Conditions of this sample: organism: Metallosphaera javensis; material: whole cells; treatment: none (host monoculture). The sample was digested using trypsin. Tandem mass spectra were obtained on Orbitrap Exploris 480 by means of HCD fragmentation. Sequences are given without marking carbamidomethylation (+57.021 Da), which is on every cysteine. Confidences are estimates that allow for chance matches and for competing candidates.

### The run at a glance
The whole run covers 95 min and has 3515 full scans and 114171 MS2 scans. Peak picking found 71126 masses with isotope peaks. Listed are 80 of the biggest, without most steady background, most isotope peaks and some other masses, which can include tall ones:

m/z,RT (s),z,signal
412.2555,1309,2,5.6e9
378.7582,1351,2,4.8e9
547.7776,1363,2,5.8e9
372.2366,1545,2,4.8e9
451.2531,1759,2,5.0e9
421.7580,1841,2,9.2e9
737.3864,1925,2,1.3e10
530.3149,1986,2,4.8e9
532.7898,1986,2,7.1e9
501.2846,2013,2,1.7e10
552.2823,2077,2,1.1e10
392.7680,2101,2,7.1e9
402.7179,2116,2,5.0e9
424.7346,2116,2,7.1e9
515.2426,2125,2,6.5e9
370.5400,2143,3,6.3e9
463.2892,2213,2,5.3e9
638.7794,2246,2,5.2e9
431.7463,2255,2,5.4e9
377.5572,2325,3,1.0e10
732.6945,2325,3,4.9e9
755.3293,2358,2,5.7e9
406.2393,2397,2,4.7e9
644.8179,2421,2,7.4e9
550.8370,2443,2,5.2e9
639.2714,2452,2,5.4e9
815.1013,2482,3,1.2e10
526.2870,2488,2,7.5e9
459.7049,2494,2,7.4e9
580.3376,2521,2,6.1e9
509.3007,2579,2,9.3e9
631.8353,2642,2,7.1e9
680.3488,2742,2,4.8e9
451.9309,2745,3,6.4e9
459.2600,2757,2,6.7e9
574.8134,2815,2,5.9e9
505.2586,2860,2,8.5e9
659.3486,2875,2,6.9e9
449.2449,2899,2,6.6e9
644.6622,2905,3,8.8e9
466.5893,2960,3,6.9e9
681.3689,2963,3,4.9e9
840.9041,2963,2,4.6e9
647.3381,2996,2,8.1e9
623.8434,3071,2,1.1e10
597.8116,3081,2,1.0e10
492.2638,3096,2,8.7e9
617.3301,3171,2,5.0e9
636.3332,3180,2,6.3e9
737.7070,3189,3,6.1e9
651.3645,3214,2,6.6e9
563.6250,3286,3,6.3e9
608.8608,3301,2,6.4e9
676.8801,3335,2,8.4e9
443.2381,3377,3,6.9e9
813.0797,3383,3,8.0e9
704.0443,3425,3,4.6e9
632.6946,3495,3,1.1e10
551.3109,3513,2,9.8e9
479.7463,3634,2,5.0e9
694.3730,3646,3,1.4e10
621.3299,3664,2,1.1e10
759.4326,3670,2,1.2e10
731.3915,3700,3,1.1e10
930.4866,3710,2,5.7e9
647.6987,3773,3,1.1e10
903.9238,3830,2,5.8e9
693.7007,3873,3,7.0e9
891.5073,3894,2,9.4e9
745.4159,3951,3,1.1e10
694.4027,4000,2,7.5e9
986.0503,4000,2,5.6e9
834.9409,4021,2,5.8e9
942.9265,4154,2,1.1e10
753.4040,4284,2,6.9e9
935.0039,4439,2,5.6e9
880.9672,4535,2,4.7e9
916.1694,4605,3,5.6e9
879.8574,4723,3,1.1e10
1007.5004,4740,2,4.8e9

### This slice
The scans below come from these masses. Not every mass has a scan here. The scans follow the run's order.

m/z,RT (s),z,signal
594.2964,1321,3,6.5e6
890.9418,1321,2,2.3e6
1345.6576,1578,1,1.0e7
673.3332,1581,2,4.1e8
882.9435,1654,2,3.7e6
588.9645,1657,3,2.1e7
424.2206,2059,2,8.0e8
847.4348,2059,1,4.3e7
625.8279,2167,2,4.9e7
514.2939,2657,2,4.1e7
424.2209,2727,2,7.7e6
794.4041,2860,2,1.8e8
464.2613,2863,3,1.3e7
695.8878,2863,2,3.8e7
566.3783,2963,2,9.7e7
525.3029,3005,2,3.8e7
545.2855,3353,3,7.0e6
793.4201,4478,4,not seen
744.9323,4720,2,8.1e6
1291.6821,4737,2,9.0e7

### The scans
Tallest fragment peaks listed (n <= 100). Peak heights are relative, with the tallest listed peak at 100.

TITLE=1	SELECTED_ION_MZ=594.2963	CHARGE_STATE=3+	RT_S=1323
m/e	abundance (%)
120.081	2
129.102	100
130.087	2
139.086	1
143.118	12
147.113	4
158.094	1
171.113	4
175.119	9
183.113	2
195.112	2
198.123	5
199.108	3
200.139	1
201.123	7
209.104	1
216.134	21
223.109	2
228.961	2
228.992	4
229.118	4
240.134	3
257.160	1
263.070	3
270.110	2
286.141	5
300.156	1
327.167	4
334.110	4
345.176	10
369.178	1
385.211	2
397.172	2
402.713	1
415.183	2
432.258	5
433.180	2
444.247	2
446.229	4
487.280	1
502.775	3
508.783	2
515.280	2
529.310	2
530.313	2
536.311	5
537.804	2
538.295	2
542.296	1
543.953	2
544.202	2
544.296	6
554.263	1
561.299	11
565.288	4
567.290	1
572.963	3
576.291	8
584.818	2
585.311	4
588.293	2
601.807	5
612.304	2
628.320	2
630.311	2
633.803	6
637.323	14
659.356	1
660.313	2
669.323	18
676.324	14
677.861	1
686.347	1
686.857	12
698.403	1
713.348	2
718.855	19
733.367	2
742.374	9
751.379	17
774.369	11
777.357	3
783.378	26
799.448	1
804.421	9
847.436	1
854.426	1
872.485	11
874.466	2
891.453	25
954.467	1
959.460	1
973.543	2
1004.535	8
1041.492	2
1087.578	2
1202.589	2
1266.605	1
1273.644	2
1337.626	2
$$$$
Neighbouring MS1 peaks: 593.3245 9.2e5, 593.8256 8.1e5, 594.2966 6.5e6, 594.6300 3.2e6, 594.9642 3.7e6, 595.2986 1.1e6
Top candidate: SKEVADM(ox)ISKDEGTVR (0.99)
What each peak is: 143.118 (int(VA-CO)), 158.094 (y1-NH3), 171.113 (int(VA)), 175.119 (y1), 183.113 (int(IS-H2O)), 198.123 (b2-H2O), 199.108 (b2-NH3), 201.123 (int(IS)), 216.134 (b2), 229.118 (int(EV)), 257.160 (y2-NH3), 263.070 (int(DM(ox))), 286.141 (int(VAD)), 300.156 (int(EVA)), 327.167 (b3-H2O), 345.176 (b3), 402.713 (y7++), 415.183 (int(EVAD)), 432.258 (y4), 444.247 (b4), 446.229 (y8++), 502.775 (y9++), 515.280 (b5), 561.299 (y5), 565.288 (y15+++), 567.290 (y10-H2O++), 572.963 (parent-CH4SO+++), 576.291 (y10++), 588.293 (parent-H2O+++), 601.807 (y11-CH4SO++), 612.304 (b6-H2O), 630.311 (b6), 633.803 (y11++), 637.323 (y12-CH4SO++), 660.313 (y12-H2O++), 669.323 (y12++), 676.324 (y6), 686.857 (y13-CH4SO++), 713.348 (b7-CH4SO), 718.855 (y13++), 751.379 (y14-CH4SO++), 774.369 (y14-H2O++), 783.378 (y14++), 804.421 (y7), 847.436 (y15++), 891.453 (y8), 959.460 (b9-H2O), 1004.535 (y9), 1087.578 (y10-CH4SO), 1266.605 (y11), 1273.644 (y12-CH4SO), 1337.626 (y12)

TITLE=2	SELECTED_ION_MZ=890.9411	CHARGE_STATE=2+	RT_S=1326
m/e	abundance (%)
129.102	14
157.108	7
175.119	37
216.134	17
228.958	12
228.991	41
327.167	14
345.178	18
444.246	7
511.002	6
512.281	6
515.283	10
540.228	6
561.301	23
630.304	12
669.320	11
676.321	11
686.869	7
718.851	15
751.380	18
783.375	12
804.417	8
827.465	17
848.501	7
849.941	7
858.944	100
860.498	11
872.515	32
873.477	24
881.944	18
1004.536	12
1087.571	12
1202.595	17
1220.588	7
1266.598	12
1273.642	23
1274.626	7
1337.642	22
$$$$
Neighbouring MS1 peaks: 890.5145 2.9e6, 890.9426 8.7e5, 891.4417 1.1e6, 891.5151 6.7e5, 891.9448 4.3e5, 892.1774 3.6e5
The same neutral mass as scan 1, in a different charge state and at about the same time. Recurring here: that scan's y6, y7, y9, y11, y12, y12++, y13++ and y14++.
Top candidate: SKEVADM(ox)ISKDEGTVR (0.99)
What each peak is: 157.108 (y1-H2O), 175.119 (y1), 216.134 (b2), 327.167 (b3-H2O), 345.178 (b3), 444.246 (b4), 515.283 (b5), 561.301 (y5), 630.304 (b6), 669.320 (y12++), 676.321 (y6), 718.851 (y13++), 751.380 (y14-CH4SO++), 783.375 (y14++), 804.417 (y7), 858.944 (parent-CH4SO++), 881.944 (parent-H2O++), 1004.536 (y9), 1087.571 (y10-CH4SO), 1202.595 (b11-H2O), 1220.588 (b11), 1266.598 (y11), 1273.642 (y12-CH4SO), 1337.642 (y12)

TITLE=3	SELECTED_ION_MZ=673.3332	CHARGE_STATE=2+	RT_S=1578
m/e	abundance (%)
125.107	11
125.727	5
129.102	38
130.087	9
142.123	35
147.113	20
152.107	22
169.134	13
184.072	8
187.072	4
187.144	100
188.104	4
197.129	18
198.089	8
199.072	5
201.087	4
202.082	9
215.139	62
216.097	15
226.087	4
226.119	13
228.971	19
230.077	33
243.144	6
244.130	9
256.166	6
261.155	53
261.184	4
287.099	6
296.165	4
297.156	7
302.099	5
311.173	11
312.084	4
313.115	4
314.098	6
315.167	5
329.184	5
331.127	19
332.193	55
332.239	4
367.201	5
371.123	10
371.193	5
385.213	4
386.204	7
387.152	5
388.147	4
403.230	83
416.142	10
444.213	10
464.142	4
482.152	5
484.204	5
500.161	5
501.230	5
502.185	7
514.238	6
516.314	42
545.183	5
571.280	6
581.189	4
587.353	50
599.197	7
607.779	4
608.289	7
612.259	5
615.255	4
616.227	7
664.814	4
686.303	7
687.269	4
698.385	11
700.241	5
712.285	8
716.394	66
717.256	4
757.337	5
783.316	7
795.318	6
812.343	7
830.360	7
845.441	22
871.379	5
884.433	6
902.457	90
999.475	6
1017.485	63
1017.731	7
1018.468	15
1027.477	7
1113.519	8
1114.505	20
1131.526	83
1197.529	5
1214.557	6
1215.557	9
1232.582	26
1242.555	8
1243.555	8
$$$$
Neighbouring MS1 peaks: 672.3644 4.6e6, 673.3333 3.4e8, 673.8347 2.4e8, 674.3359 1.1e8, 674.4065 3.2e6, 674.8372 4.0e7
Top candidate: LTNDGEEALAANK (0.99)
What each peak is: 129.102 (y1-H2O), 130.087 (y1-NH3), 147.113 (y1), 187.072 (int(GE)), 187.144 (a2), 188.104 (int(TN-CO)), 197.129 (b2-H2O), 198.089 (int(TN-H2O)), 201.087 (int(EA)), 202.082 (int(ND-CO)), 215.139 (b2), 216.097 (int(TN)), 230.077 (int(ND)), 243.144 (y2-H2O), 244.130 (y2-NH3), 256.166 (int(ALA)), 261.155 (y2), 287.099 (int(NDG)), 302.099 (int(DGE)), 311.173 (b3-H2O), 313.115 (int(TND-H2O)), 315.167 (y3-NH3), 329.184 (b3), 331.127 (int(TND)), 332.193 (y3), 386.204 (y4-NH3), 387.152 (int(GEEA)), 388.147 (int(TNDG)), 403.230 (y4), 416.142 (int(NDGE)), 444.213 (b4), 484.204 (b5-NH3), 501.230 (b5), 516.314 (y5), 587.353 (y6), 612.259 (b6-H2O), 664.814 (parent-NH3++), 698.385 (y7-H2O), 716.394 (y7), 812.343 (b8-H2O), 830.360 (b8), 845.441 (y8), 902.457 (y9), 999.475 (y10-H2O), 1017.485 (y10), 1113.519 (y11-H2O), 1114.505 (y11-NH3), 1131.526 (y11), 1214.557 (y12-H2O), 1215.557 (y12-NH3), 1232.582 (y12)

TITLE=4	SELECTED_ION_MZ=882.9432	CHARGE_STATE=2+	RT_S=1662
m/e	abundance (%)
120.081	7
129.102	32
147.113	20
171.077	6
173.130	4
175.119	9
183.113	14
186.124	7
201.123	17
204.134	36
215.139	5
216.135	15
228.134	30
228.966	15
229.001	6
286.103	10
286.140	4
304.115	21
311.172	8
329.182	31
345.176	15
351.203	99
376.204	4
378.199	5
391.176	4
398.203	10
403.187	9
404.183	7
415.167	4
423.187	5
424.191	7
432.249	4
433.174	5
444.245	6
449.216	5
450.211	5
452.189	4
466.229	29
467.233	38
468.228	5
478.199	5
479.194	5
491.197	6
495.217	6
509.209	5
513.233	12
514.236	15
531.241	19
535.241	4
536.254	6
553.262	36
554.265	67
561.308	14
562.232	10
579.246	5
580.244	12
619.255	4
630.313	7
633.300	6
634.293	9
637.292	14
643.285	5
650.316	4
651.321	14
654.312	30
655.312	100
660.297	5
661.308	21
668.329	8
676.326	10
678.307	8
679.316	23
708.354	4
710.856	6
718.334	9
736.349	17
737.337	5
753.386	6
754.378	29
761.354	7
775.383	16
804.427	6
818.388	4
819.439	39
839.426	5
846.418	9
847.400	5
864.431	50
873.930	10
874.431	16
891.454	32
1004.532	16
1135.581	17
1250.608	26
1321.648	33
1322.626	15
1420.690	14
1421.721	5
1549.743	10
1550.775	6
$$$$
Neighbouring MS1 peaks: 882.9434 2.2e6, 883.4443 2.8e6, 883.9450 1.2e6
Against scan 1, this peptide measures about 16.00 Da lighter. The peaks in common include scan 1's b6, y1, y4, y5, y6, y7, y8 and y9. Shifted by that mass, divided by the ion's charge: scan 1's y11 to 1250.608, y12 to 1321.648, y13++ to 710.856, y14++ to 775.383, y15++ to 839.426.
Top candidate: SKEVADMISKDEGTVR (0.99)
What each peak is: 175.119 (y1), 216.135 (b2), 286.140 (int(VAD)), 345.176 (b3), 432.249 (y4), 444.245 (b4), 561.308 (y5), 630.313 (b6), 676.326 (y6), 710.856 (y13++), 737.337 (b14-H2O++), 761.354 (b7), 775.383 (y14++), 804.427 (y7), 839.426 (y15++), 873.930 (parent-H2O++), 874.431 (b8), 891.454 (y8), 1004.532 (y9), 1135.581 (y10), 1250.608 (y11), 1321.648 (y12), 1420.690 (y13), 1549.743 (y14)

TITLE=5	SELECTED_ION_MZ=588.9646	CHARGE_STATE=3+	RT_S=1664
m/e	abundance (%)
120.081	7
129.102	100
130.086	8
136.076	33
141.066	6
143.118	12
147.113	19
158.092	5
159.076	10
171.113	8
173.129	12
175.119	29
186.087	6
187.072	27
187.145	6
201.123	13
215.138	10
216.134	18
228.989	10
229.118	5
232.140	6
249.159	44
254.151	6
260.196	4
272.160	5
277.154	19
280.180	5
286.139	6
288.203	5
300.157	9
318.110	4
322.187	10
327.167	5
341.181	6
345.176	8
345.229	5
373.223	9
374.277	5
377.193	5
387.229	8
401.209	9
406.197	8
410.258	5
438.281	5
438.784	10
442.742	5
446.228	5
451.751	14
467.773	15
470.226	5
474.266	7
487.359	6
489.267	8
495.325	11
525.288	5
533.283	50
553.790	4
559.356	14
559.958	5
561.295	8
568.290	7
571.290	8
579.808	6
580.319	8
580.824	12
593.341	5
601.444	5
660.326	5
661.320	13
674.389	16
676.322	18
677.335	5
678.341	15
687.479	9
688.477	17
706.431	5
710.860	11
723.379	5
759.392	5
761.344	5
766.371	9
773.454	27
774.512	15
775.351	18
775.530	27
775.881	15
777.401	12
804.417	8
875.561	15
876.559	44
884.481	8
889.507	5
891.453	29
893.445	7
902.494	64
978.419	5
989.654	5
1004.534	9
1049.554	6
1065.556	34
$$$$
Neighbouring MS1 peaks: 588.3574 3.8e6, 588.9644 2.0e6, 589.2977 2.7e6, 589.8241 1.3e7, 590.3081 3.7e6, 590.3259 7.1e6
Same neutral mass as scan 4, in a different charge state and at about the same time. Shared peaks include scan 4's b7, y1, y5, y6, y7, y8, y9 and y13++.
Top candidate: SKEVADMISKDEGTVR (0.90)
What each peak is: 158.092 (y1-NH3), 175.119 (y1), 216.134 (b2), 327.167 (b3-H2O), 345.176 (b3), 446.228 (y8++), 561.295 (y5), 568.290 (y10++), 661.320 (y12++), 676.322 (y6), 710.860 (y13++), 761.344 (b7), 766.371 (y14-H2O++), 804.417 (y7), 891.453 (y8), 1004.534 (y9)

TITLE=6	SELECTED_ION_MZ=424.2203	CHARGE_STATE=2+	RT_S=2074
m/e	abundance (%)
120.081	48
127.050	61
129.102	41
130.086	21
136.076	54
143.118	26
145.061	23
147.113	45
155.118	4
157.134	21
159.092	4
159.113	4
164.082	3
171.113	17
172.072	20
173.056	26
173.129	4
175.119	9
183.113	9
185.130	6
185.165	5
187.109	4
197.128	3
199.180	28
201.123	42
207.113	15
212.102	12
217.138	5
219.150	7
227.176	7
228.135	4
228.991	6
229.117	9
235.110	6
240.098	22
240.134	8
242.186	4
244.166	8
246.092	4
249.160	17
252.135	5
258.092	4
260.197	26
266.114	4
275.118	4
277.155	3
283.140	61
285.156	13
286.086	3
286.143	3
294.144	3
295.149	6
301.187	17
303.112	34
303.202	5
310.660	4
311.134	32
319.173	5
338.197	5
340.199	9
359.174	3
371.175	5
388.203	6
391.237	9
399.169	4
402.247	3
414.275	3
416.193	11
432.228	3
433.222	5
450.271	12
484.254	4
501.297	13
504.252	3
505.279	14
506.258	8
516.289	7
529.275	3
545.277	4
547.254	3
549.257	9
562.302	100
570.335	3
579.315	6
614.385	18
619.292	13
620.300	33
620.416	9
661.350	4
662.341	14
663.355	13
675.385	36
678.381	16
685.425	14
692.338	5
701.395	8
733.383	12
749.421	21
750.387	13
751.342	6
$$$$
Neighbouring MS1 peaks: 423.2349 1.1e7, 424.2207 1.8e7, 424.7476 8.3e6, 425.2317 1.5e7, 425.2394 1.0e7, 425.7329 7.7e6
Top candidate: GDLGNMLK (0.95)
What each peak is: 129.102 (y1-H2O), 130.086 (y1-NH3), 145.061 (a2), 147.113 (y1), 173.056 (b2), 242.186 (y2-H2O), 260.197 (y2), 285.156 (int(LGN)), 286.143 (b3), 303.112 (int(GNM)), 338.197 (y6++), 359.174 (int(NML)), 391.237 (y3), 416.193 (int(LGNM)), 505.279 (y4), 545.277 (y5-NH3), 562.302 (y5), 675.385 (y6)

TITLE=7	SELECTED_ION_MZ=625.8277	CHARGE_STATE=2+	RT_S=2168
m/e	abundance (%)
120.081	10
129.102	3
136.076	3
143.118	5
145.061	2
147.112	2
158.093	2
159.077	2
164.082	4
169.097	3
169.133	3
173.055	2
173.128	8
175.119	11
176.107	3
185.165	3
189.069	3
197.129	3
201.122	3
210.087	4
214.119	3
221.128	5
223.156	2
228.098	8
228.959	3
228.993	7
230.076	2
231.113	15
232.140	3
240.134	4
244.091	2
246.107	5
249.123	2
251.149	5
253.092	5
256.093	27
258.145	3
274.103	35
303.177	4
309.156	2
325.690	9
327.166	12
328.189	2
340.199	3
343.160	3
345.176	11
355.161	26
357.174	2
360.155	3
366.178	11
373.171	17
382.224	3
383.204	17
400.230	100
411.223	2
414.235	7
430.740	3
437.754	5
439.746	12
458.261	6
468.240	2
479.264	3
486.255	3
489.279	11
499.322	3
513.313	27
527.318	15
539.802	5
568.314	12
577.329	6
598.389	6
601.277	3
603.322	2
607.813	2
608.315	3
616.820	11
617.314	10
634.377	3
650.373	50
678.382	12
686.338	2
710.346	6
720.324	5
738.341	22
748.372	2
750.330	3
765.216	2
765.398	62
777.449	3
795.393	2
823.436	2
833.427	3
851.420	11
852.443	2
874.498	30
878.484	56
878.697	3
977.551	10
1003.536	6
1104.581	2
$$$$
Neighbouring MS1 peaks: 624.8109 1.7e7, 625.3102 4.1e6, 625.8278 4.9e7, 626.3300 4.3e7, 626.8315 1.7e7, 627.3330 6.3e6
Top candidate: no reliable match

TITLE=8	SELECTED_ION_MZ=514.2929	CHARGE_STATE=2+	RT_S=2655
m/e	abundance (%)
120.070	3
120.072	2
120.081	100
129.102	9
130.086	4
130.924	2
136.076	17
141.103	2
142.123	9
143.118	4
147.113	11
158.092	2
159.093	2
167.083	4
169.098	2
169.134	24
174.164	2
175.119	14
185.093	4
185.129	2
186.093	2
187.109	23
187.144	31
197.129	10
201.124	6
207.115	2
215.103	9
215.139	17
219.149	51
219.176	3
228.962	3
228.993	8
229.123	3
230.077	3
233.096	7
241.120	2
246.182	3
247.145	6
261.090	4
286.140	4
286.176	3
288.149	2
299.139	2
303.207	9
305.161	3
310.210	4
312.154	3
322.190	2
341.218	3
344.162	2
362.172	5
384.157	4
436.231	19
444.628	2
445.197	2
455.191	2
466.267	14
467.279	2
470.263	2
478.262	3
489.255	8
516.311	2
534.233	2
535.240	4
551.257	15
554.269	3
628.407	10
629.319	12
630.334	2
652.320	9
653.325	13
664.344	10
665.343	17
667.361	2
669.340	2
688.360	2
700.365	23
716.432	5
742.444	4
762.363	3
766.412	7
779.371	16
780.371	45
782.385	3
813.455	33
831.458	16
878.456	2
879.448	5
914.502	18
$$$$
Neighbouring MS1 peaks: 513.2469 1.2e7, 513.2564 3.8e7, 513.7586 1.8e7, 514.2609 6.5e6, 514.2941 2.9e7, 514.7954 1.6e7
Top candidate: ITLAYYGVK (0.99)
What each peak is: 129.102 (y1-H2O), 130.086 (y1-NH3), 136.076 (imm. Y), 147.113 (y1), 187.144 (a2), 197.129 (b2-H2O), 215.139 (b2), 246.182 (y2), 286.176 (y3-NH3), 303.207 (y3), 310.210 (b3-H2O), 384.157 (int(YYG)), 455.191 (int(AYYG)), 466.267 (y4), 700.365 (y6), 813.455 (y7), 914.502 (y8)

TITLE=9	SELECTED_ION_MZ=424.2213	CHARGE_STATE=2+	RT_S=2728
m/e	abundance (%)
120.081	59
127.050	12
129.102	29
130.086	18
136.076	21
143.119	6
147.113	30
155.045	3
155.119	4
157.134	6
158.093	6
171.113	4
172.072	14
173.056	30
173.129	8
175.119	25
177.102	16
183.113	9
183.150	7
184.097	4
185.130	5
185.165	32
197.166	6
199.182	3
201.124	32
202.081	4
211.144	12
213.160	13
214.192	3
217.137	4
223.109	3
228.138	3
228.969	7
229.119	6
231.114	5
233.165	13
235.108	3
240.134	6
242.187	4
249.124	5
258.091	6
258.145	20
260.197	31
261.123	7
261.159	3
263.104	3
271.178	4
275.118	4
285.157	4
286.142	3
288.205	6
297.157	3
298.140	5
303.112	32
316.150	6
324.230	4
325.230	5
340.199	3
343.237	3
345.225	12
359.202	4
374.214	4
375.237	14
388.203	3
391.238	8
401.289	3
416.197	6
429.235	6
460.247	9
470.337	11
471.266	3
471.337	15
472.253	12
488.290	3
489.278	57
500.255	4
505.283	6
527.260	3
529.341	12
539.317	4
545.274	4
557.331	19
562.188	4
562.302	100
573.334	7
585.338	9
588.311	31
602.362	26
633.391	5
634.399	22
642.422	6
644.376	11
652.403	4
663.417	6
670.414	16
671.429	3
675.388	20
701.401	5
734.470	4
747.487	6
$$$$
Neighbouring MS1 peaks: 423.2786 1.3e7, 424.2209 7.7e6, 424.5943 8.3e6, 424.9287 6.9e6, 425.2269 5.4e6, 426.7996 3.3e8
The same precursor as scan 6, but 11 min later. Shared peaks include scan 6's b2, b3, y1, y2, y3, y4, y5 and y6.
Top candidate: GDLGNMLK (0.95)
What each peak is: 129.102 (y1-H2O), 130.086 (y1-NH3), 147.113 (y1), 155.045 (b2-H2O), 173.056 (b2), 258.145 (a3), 260.197 (y2), 285.157 (int(LGN)), 286.142 (b3), 303.112 (int(GNM)), 374.214 (y3-NH3), 391.238 (y3), 416.197 (int(LGNM)), 505.283 (y4), 545.274 (y5-NH3), 562.302 (y5), 675.388 (y6)
Probable second peptide in the scan: KIVSEILNSIR, 3+, precursor 424.60. Ions: 175.119 (y1), 242.187 (b2), 288.205 (y2), 375.237 (y3), 489.278 (y4), 557.331 (b5), 602.362 (y5), 670.414 (b6)

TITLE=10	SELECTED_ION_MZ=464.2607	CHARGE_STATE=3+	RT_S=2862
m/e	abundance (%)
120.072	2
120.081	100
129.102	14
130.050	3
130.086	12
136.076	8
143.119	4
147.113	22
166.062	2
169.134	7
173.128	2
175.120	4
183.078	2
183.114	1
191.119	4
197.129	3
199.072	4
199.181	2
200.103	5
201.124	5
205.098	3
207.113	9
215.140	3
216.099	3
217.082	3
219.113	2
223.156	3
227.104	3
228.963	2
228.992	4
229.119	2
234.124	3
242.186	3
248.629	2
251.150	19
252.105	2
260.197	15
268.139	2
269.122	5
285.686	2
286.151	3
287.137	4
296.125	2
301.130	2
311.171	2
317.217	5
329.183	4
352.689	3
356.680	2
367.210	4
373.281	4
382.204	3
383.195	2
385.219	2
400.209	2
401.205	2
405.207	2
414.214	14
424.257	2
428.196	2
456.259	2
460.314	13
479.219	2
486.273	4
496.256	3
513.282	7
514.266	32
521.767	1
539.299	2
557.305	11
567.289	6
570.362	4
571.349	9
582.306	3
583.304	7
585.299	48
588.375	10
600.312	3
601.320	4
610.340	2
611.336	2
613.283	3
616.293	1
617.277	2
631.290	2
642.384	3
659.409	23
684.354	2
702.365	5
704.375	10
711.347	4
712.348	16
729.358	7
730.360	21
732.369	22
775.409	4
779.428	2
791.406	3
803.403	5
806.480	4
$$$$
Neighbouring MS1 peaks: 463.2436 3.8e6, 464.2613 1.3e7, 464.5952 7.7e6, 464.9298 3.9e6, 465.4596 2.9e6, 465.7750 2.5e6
Top candidate: ERVEAFAQSLLK (0.99)
What each peak is: 120.081 (imm. F), 129.102 (y1-H2O), 130.086 (y1-NH3), 147.113 (y1), 173.128 (int(SL-CO)), 183.114 (int(SL-H2O)), 191.119 (int(AF-CO)), 200.103 (int(AQ)), 201.124 (int(SL)), 216.099 (int(QS)), 219.113 (int(AF)), 229.119 (int(VE)), 242.186 (y2-H2O), 248.629 (b4-H2O++), 260.197 (y2), 268.139 (b2-H2O), 269.122 (b2-NH3), 285.686 (y5-H2O++), 286.151 (b2), 287.137 (int(AQS)), 311.171 (int(QSL-H2O)), 329.183 (int(QSL)), 367.210 (b3-H2O), 373.281 (y3), 385.219 (b3), 456.259 (int(RVEA)), 460.314 (y4), 496.256 (b4-H2O), 514.266 (b4), 557.305 (a5), 567.289 (b5-H2O), 570.362 (y5-H2O), 571.349 (y5-NH3), 585.299 (b5), 588.375 (y5), 642.384 (y6-NH3), 659.409 (y6), 704.375 (a6), 732.369 (b6), 775.409 (a7), 803.403 (b7), 806.480 (y7)

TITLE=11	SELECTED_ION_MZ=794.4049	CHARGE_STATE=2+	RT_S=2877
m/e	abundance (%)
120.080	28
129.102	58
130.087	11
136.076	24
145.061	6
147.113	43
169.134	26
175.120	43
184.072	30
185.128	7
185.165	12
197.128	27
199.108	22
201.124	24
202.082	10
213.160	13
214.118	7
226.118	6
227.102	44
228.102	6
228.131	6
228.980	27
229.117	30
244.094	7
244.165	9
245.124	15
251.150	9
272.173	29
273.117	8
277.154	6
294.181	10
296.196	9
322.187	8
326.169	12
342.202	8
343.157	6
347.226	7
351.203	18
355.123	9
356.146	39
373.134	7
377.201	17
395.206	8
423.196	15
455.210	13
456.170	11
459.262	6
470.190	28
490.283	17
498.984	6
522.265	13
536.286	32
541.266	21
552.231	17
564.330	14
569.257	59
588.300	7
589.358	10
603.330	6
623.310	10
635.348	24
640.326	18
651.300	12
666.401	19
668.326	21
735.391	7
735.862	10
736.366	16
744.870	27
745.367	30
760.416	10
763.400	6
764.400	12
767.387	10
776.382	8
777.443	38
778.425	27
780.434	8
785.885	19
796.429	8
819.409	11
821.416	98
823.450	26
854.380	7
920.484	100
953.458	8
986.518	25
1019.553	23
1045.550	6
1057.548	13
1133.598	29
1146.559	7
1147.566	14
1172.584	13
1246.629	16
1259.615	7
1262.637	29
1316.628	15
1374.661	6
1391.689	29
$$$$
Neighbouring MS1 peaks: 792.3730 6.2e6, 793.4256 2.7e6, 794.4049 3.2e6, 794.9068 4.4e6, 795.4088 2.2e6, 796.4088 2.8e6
Top candidate: VPEENVVGEVGQGFK (0.99)
What each peak is: 120.080 (imm. F), 129.102 (y1-H2O), 130.087 (y1-NH3), 147.113 (y1), 169.134 (a2), 197.128 (b2), 199.108 (int(PE-CO)), 201.124 (int(EV-CO)), 214.118 (int(NV)), 227.102 (int(PE)), 229.117 (int(EV)), 244.094 (int(EN)), 277.154 (y2-NH3), 294.181 (y2), 326.169 (b3), 351.203 (y3), 355.123 (int(EEN-H2O)), 356.146 (int(PEE)), 373.134 (int(EEN)), 455.210 (b4), 470.190 (int(PEEN)), 536.286 (y5), 541.266 (a5), 552.231 (b5-NH3), 569.257 (b5), 623.310 (y12-NH3++), 635.348 (y6), 640.326 (a6), 651.300 (b6-NH3), 668.326 (b6), 735.862 (y14-H2O++), 736.366 (y14-H2O++ isotope), 744.870 (y14++), 745.367 (y14++ isotope), 764.400 (y7), 767.387 (b7), 785.885 (parent-NH3++), 821.416 (y8), 920.484 (y9), 953.458 (b9), 1019.553 (y10), 1133.598 (y11), 1262.637 (y12), 1374.661 (y13-NH3), 1391.689 (y13)

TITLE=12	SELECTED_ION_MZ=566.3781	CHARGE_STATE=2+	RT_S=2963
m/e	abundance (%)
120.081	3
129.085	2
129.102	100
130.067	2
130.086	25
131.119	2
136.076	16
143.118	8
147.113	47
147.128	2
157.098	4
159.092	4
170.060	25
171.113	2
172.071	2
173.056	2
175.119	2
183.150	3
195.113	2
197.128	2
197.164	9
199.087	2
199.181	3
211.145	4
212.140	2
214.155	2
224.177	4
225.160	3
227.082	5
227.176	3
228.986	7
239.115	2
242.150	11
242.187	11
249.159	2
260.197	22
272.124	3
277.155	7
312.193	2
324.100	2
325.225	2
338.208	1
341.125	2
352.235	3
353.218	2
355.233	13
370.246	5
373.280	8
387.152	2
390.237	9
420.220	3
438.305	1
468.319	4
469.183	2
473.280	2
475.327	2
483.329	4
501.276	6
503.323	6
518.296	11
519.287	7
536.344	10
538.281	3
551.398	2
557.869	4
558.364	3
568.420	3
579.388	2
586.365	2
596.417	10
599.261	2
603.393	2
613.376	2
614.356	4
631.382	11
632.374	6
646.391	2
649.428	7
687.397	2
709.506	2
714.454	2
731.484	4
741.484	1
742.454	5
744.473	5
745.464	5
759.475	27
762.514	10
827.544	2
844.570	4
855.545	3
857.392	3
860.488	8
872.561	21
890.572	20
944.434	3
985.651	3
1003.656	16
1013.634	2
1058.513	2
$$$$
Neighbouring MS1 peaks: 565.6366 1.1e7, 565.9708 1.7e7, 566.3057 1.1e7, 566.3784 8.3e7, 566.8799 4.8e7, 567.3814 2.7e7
Top candidate: KLQLLYIIK (0.99)
What each peak is: 129.102 (y1-H2O), 130.086 (y1-NH3), 136.076 (imm. Y), 147.113 (y1), 199.181 (int(LL-CO)), 214.155 (int(LQ-CO)), 224.177 (b2-H2O), 225.160 (b2-NH3), 227.176 (int(LL)), 242.150 (int(LQ)), 242.187 (b2), 249.159 (int(LY-CO)), 260.197 (y2), 277.155 (int(LY)), 352.235 (b3-H2O), 353.218 (b3-NH3), 355.233 (int(LQL)), 370.246 (b3), 373.280 (y3), 390.237 (int(LLY)), 468.319 (int(LQLL)), 483.329 (b4), 503.323 (int(LLYI)), 518.296 (int(QLLY)), 536.344 (y4), 557.869 (parent-NH3++), 568.420 (a5), 579.388 (b5-NH3), 596.417 (b5), 649.428 (y5), 731.484 (a6), 742.454 (b6-NH3), 759.475 (b6), 762.514 (y6), 844.570 (a7), 872.561 (b7), 890.572 (y7), 985.651 (b8), 1003.656 (y8)

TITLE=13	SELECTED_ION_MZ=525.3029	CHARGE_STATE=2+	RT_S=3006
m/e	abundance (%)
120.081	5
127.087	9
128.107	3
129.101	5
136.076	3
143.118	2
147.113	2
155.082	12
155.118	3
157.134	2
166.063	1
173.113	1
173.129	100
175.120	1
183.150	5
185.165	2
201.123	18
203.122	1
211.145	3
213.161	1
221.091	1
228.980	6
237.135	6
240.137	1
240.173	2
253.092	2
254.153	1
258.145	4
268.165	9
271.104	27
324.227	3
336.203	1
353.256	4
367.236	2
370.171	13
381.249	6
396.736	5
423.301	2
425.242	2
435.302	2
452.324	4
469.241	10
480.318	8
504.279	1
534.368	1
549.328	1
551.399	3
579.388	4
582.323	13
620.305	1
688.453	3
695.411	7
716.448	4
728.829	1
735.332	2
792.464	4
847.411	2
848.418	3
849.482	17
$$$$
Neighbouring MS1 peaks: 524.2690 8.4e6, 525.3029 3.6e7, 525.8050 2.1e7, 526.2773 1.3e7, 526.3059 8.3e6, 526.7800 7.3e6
Top candidate: TVGPLLVVHD (0.99)
What each peak is: 127.087 (int(GP-CO)), 155.082 (int(GP)), 173.129 (a2), 183.150 (int(PL-CO)), 185.165 (int(LV-CO)), 201.123 (b2), 211.145 (int(PL)), 213.161 (int(LV)), 237.135 (int(VH)), 240.137 (b3-H2O), 253.092 (y2-H2O), 258.145 (b3), 268.165 (int(GPL)), 271.104 (y2), 324.227 (int(PLL)), 336.203 (int(VVH)), 367.236 (int(VGPL)), 370.171 (y3), 381.249 (int(GPLL)), 396.736 (y7++), 425.242 (y8++), 469.241 (y4), 582.323 (y5), 695.411 (y6), 792.464 (y7), 849.482 (y8)

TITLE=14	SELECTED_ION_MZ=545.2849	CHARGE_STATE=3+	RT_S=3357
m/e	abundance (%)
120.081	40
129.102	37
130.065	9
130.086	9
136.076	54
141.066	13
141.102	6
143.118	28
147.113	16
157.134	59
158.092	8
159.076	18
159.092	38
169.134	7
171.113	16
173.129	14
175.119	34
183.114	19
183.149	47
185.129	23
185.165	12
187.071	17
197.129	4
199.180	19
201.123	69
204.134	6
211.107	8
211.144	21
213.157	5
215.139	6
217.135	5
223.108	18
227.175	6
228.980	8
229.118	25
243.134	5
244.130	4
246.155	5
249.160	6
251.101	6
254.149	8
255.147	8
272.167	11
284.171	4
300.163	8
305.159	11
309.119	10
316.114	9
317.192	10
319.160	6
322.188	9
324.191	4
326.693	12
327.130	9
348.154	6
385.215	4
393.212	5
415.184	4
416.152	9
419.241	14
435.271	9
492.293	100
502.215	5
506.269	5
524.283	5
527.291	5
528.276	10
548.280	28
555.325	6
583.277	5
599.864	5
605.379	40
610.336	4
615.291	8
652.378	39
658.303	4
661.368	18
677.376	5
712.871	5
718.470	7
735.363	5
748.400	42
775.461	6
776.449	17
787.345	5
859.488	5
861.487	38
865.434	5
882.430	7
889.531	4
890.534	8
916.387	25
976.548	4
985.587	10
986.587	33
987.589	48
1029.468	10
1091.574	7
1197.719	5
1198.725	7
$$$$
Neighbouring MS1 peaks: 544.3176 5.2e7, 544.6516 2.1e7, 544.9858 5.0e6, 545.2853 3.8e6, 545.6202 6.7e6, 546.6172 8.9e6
Top candidate: not identified

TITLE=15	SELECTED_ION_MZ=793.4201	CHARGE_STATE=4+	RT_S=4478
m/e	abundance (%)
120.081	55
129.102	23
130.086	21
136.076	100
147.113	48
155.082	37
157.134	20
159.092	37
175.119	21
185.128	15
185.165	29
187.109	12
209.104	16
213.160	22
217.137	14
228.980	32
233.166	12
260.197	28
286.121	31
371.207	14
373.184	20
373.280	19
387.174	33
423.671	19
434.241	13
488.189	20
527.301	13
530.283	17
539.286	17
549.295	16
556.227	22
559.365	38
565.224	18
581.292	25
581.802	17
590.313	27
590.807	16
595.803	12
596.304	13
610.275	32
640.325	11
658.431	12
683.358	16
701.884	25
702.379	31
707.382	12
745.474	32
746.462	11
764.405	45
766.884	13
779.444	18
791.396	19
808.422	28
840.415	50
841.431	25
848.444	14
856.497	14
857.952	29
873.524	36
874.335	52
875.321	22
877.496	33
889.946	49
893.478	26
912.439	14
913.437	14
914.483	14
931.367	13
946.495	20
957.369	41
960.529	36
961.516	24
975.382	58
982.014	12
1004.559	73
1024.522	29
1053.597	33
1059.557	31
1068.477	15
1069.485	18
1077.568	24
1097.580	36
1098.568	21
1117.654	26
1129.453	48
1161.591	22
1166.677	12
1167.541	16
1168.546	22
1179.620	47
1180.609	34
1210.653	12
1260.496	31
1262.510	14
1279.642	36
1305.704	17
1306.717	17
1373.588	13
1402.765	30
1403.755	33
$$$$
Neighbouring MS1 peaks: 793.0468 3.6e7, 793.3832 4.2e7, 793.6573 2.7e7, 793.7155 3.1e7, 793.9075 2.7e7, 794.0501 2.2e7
Top candidate: VLNK(me)VLEQDLYFITDWPAEARPFYTK (0.20) / VLNKVLEQD(me)LYFITDWPAEARPFYTK (0.10) / VLNKVLE(me)QDLYFITDWPAEARPFYTK (0.05)
The peaks do not settle the modification site.
What each peak is, taking the likeliest candidate: 120.081 (imm. F), 129.102 (y1-H2O), 130.086 (y1-NH3), 136.076 (imm. Y), 147.113 (y1), 159.092 (imm. W), 185.165 (a2), 213.160 (b2), 527.301 (b9++), 581.802 (y10-NH3++), 590.313 (y10++), 683.358 (y11++), 791.396 (y13++), 1024.522 (y25+++), 1053.597 (b9), 1059.557 (y17++), 1161.591 (y10-H2O), 1166.677 (b10), 1179.620 (y10), 1180.609 (b20++)

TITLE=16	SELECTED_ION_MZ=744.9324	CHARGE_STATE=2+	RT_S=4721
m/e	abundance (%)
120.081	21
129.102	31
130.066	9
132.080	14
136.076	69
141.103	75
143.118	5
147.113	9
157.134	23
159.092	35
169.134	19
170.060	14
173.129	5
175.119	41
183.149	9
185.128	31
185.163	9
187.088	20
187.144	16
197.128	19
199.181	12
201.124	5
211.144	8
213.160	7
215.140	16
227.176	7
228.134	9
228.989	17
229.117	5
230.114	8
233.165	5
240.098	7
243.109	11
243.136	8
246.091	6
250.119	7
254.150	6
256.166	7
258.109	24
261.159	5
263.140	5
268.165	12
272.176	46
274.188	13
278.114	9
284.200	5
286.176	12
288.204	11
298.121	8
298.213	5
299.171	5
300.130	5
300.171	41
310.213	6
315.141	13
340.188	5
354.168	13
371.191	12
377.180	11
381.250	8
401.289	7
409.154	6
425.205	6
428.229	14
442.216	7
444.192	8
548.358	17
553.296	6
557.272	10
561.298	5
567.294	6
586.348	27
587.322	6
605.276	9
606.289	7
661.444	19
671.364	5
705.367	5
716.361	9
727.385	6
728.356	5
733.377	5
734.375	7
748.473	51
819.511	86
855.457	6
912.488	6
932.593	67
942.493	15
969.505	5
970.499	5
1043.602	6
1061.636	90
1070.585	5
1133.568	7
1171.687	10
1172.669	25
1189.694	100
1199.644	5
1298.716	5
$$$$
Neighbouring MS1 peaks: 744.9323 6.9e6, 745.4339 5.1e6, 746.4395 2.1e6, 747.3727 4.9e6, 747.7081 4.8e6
Top candidate: LWQEIASLFLIR (0.99)
What each peak is: 120.081 (imm. F), 157.134 (int(IA-CO)), 159.092 (imm. W), 173.129 (int(SL-CO)), 175.119 (y1), 185.128 (int(IA)), 199.181 (int(LI-CO)), 201.124 (int(SL)), 215.140 (int(EI-CO)), 227.176 (int(LI)), 230.114 (int(QE-CO)), 233.165 (int(LF-CO)), 240.098 (int(QE-H2O)), 243.136 (int(EI)), 258.109 (int(QE)), 261.159 (int(LF)), 272.176 (a2), 288.204 (y2), 300.171 (b2), 371.191 (int(QEI)), 401.289 (y3), 428.229 (b3), 444.192 (int(WQE)), 548.358 (y4), 557.272 (b4), 586.348 (y10-H2O++), 661.444 (y5), 748.473 (y6), 819.511 (y7), 932.593 (y8), 1061.636 (y9), 1171.687 (y10-H2O), 1172.669 (y10-NH3), 1189.694 (y10)

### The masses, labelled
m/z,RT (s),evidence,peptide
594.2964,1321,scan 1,SKEVADM(ox)ISKDEGTVR
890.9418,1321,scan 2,SKEVADM(ox)ISKDEGTVR
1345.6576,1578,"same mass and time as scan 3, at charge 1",LTNDGEEALAANK
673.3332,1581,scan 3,LTNDGEEALAANK
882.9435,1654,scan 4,SKEVADMISKDEGTVR
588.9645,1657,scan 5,SKEVADMISKDEGTVR
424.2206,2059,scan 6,GDLGNMLK
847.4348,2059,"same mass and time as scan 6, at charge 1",GDLGNMLK
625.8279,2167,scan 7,unassigned
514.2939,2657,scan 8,ITLAYYGVK
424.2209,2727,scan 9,GDLGNMLK
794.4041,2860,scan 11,VPEENVVGEVGQGFK
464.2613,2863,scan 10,ERVEAFAQSLLK
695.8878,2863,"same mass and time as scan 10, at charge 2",ERVEAFAQSLLK
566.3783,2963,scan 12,KLQLLYIIK
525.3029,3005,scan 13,TVGPLLVVHD
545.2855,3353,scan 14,unassigned
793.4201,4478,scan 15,VLNK(me)VLEQDLYFITDWPAEARPFYTK (only a guess)
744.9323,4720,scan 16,LWQEIASLFLIR
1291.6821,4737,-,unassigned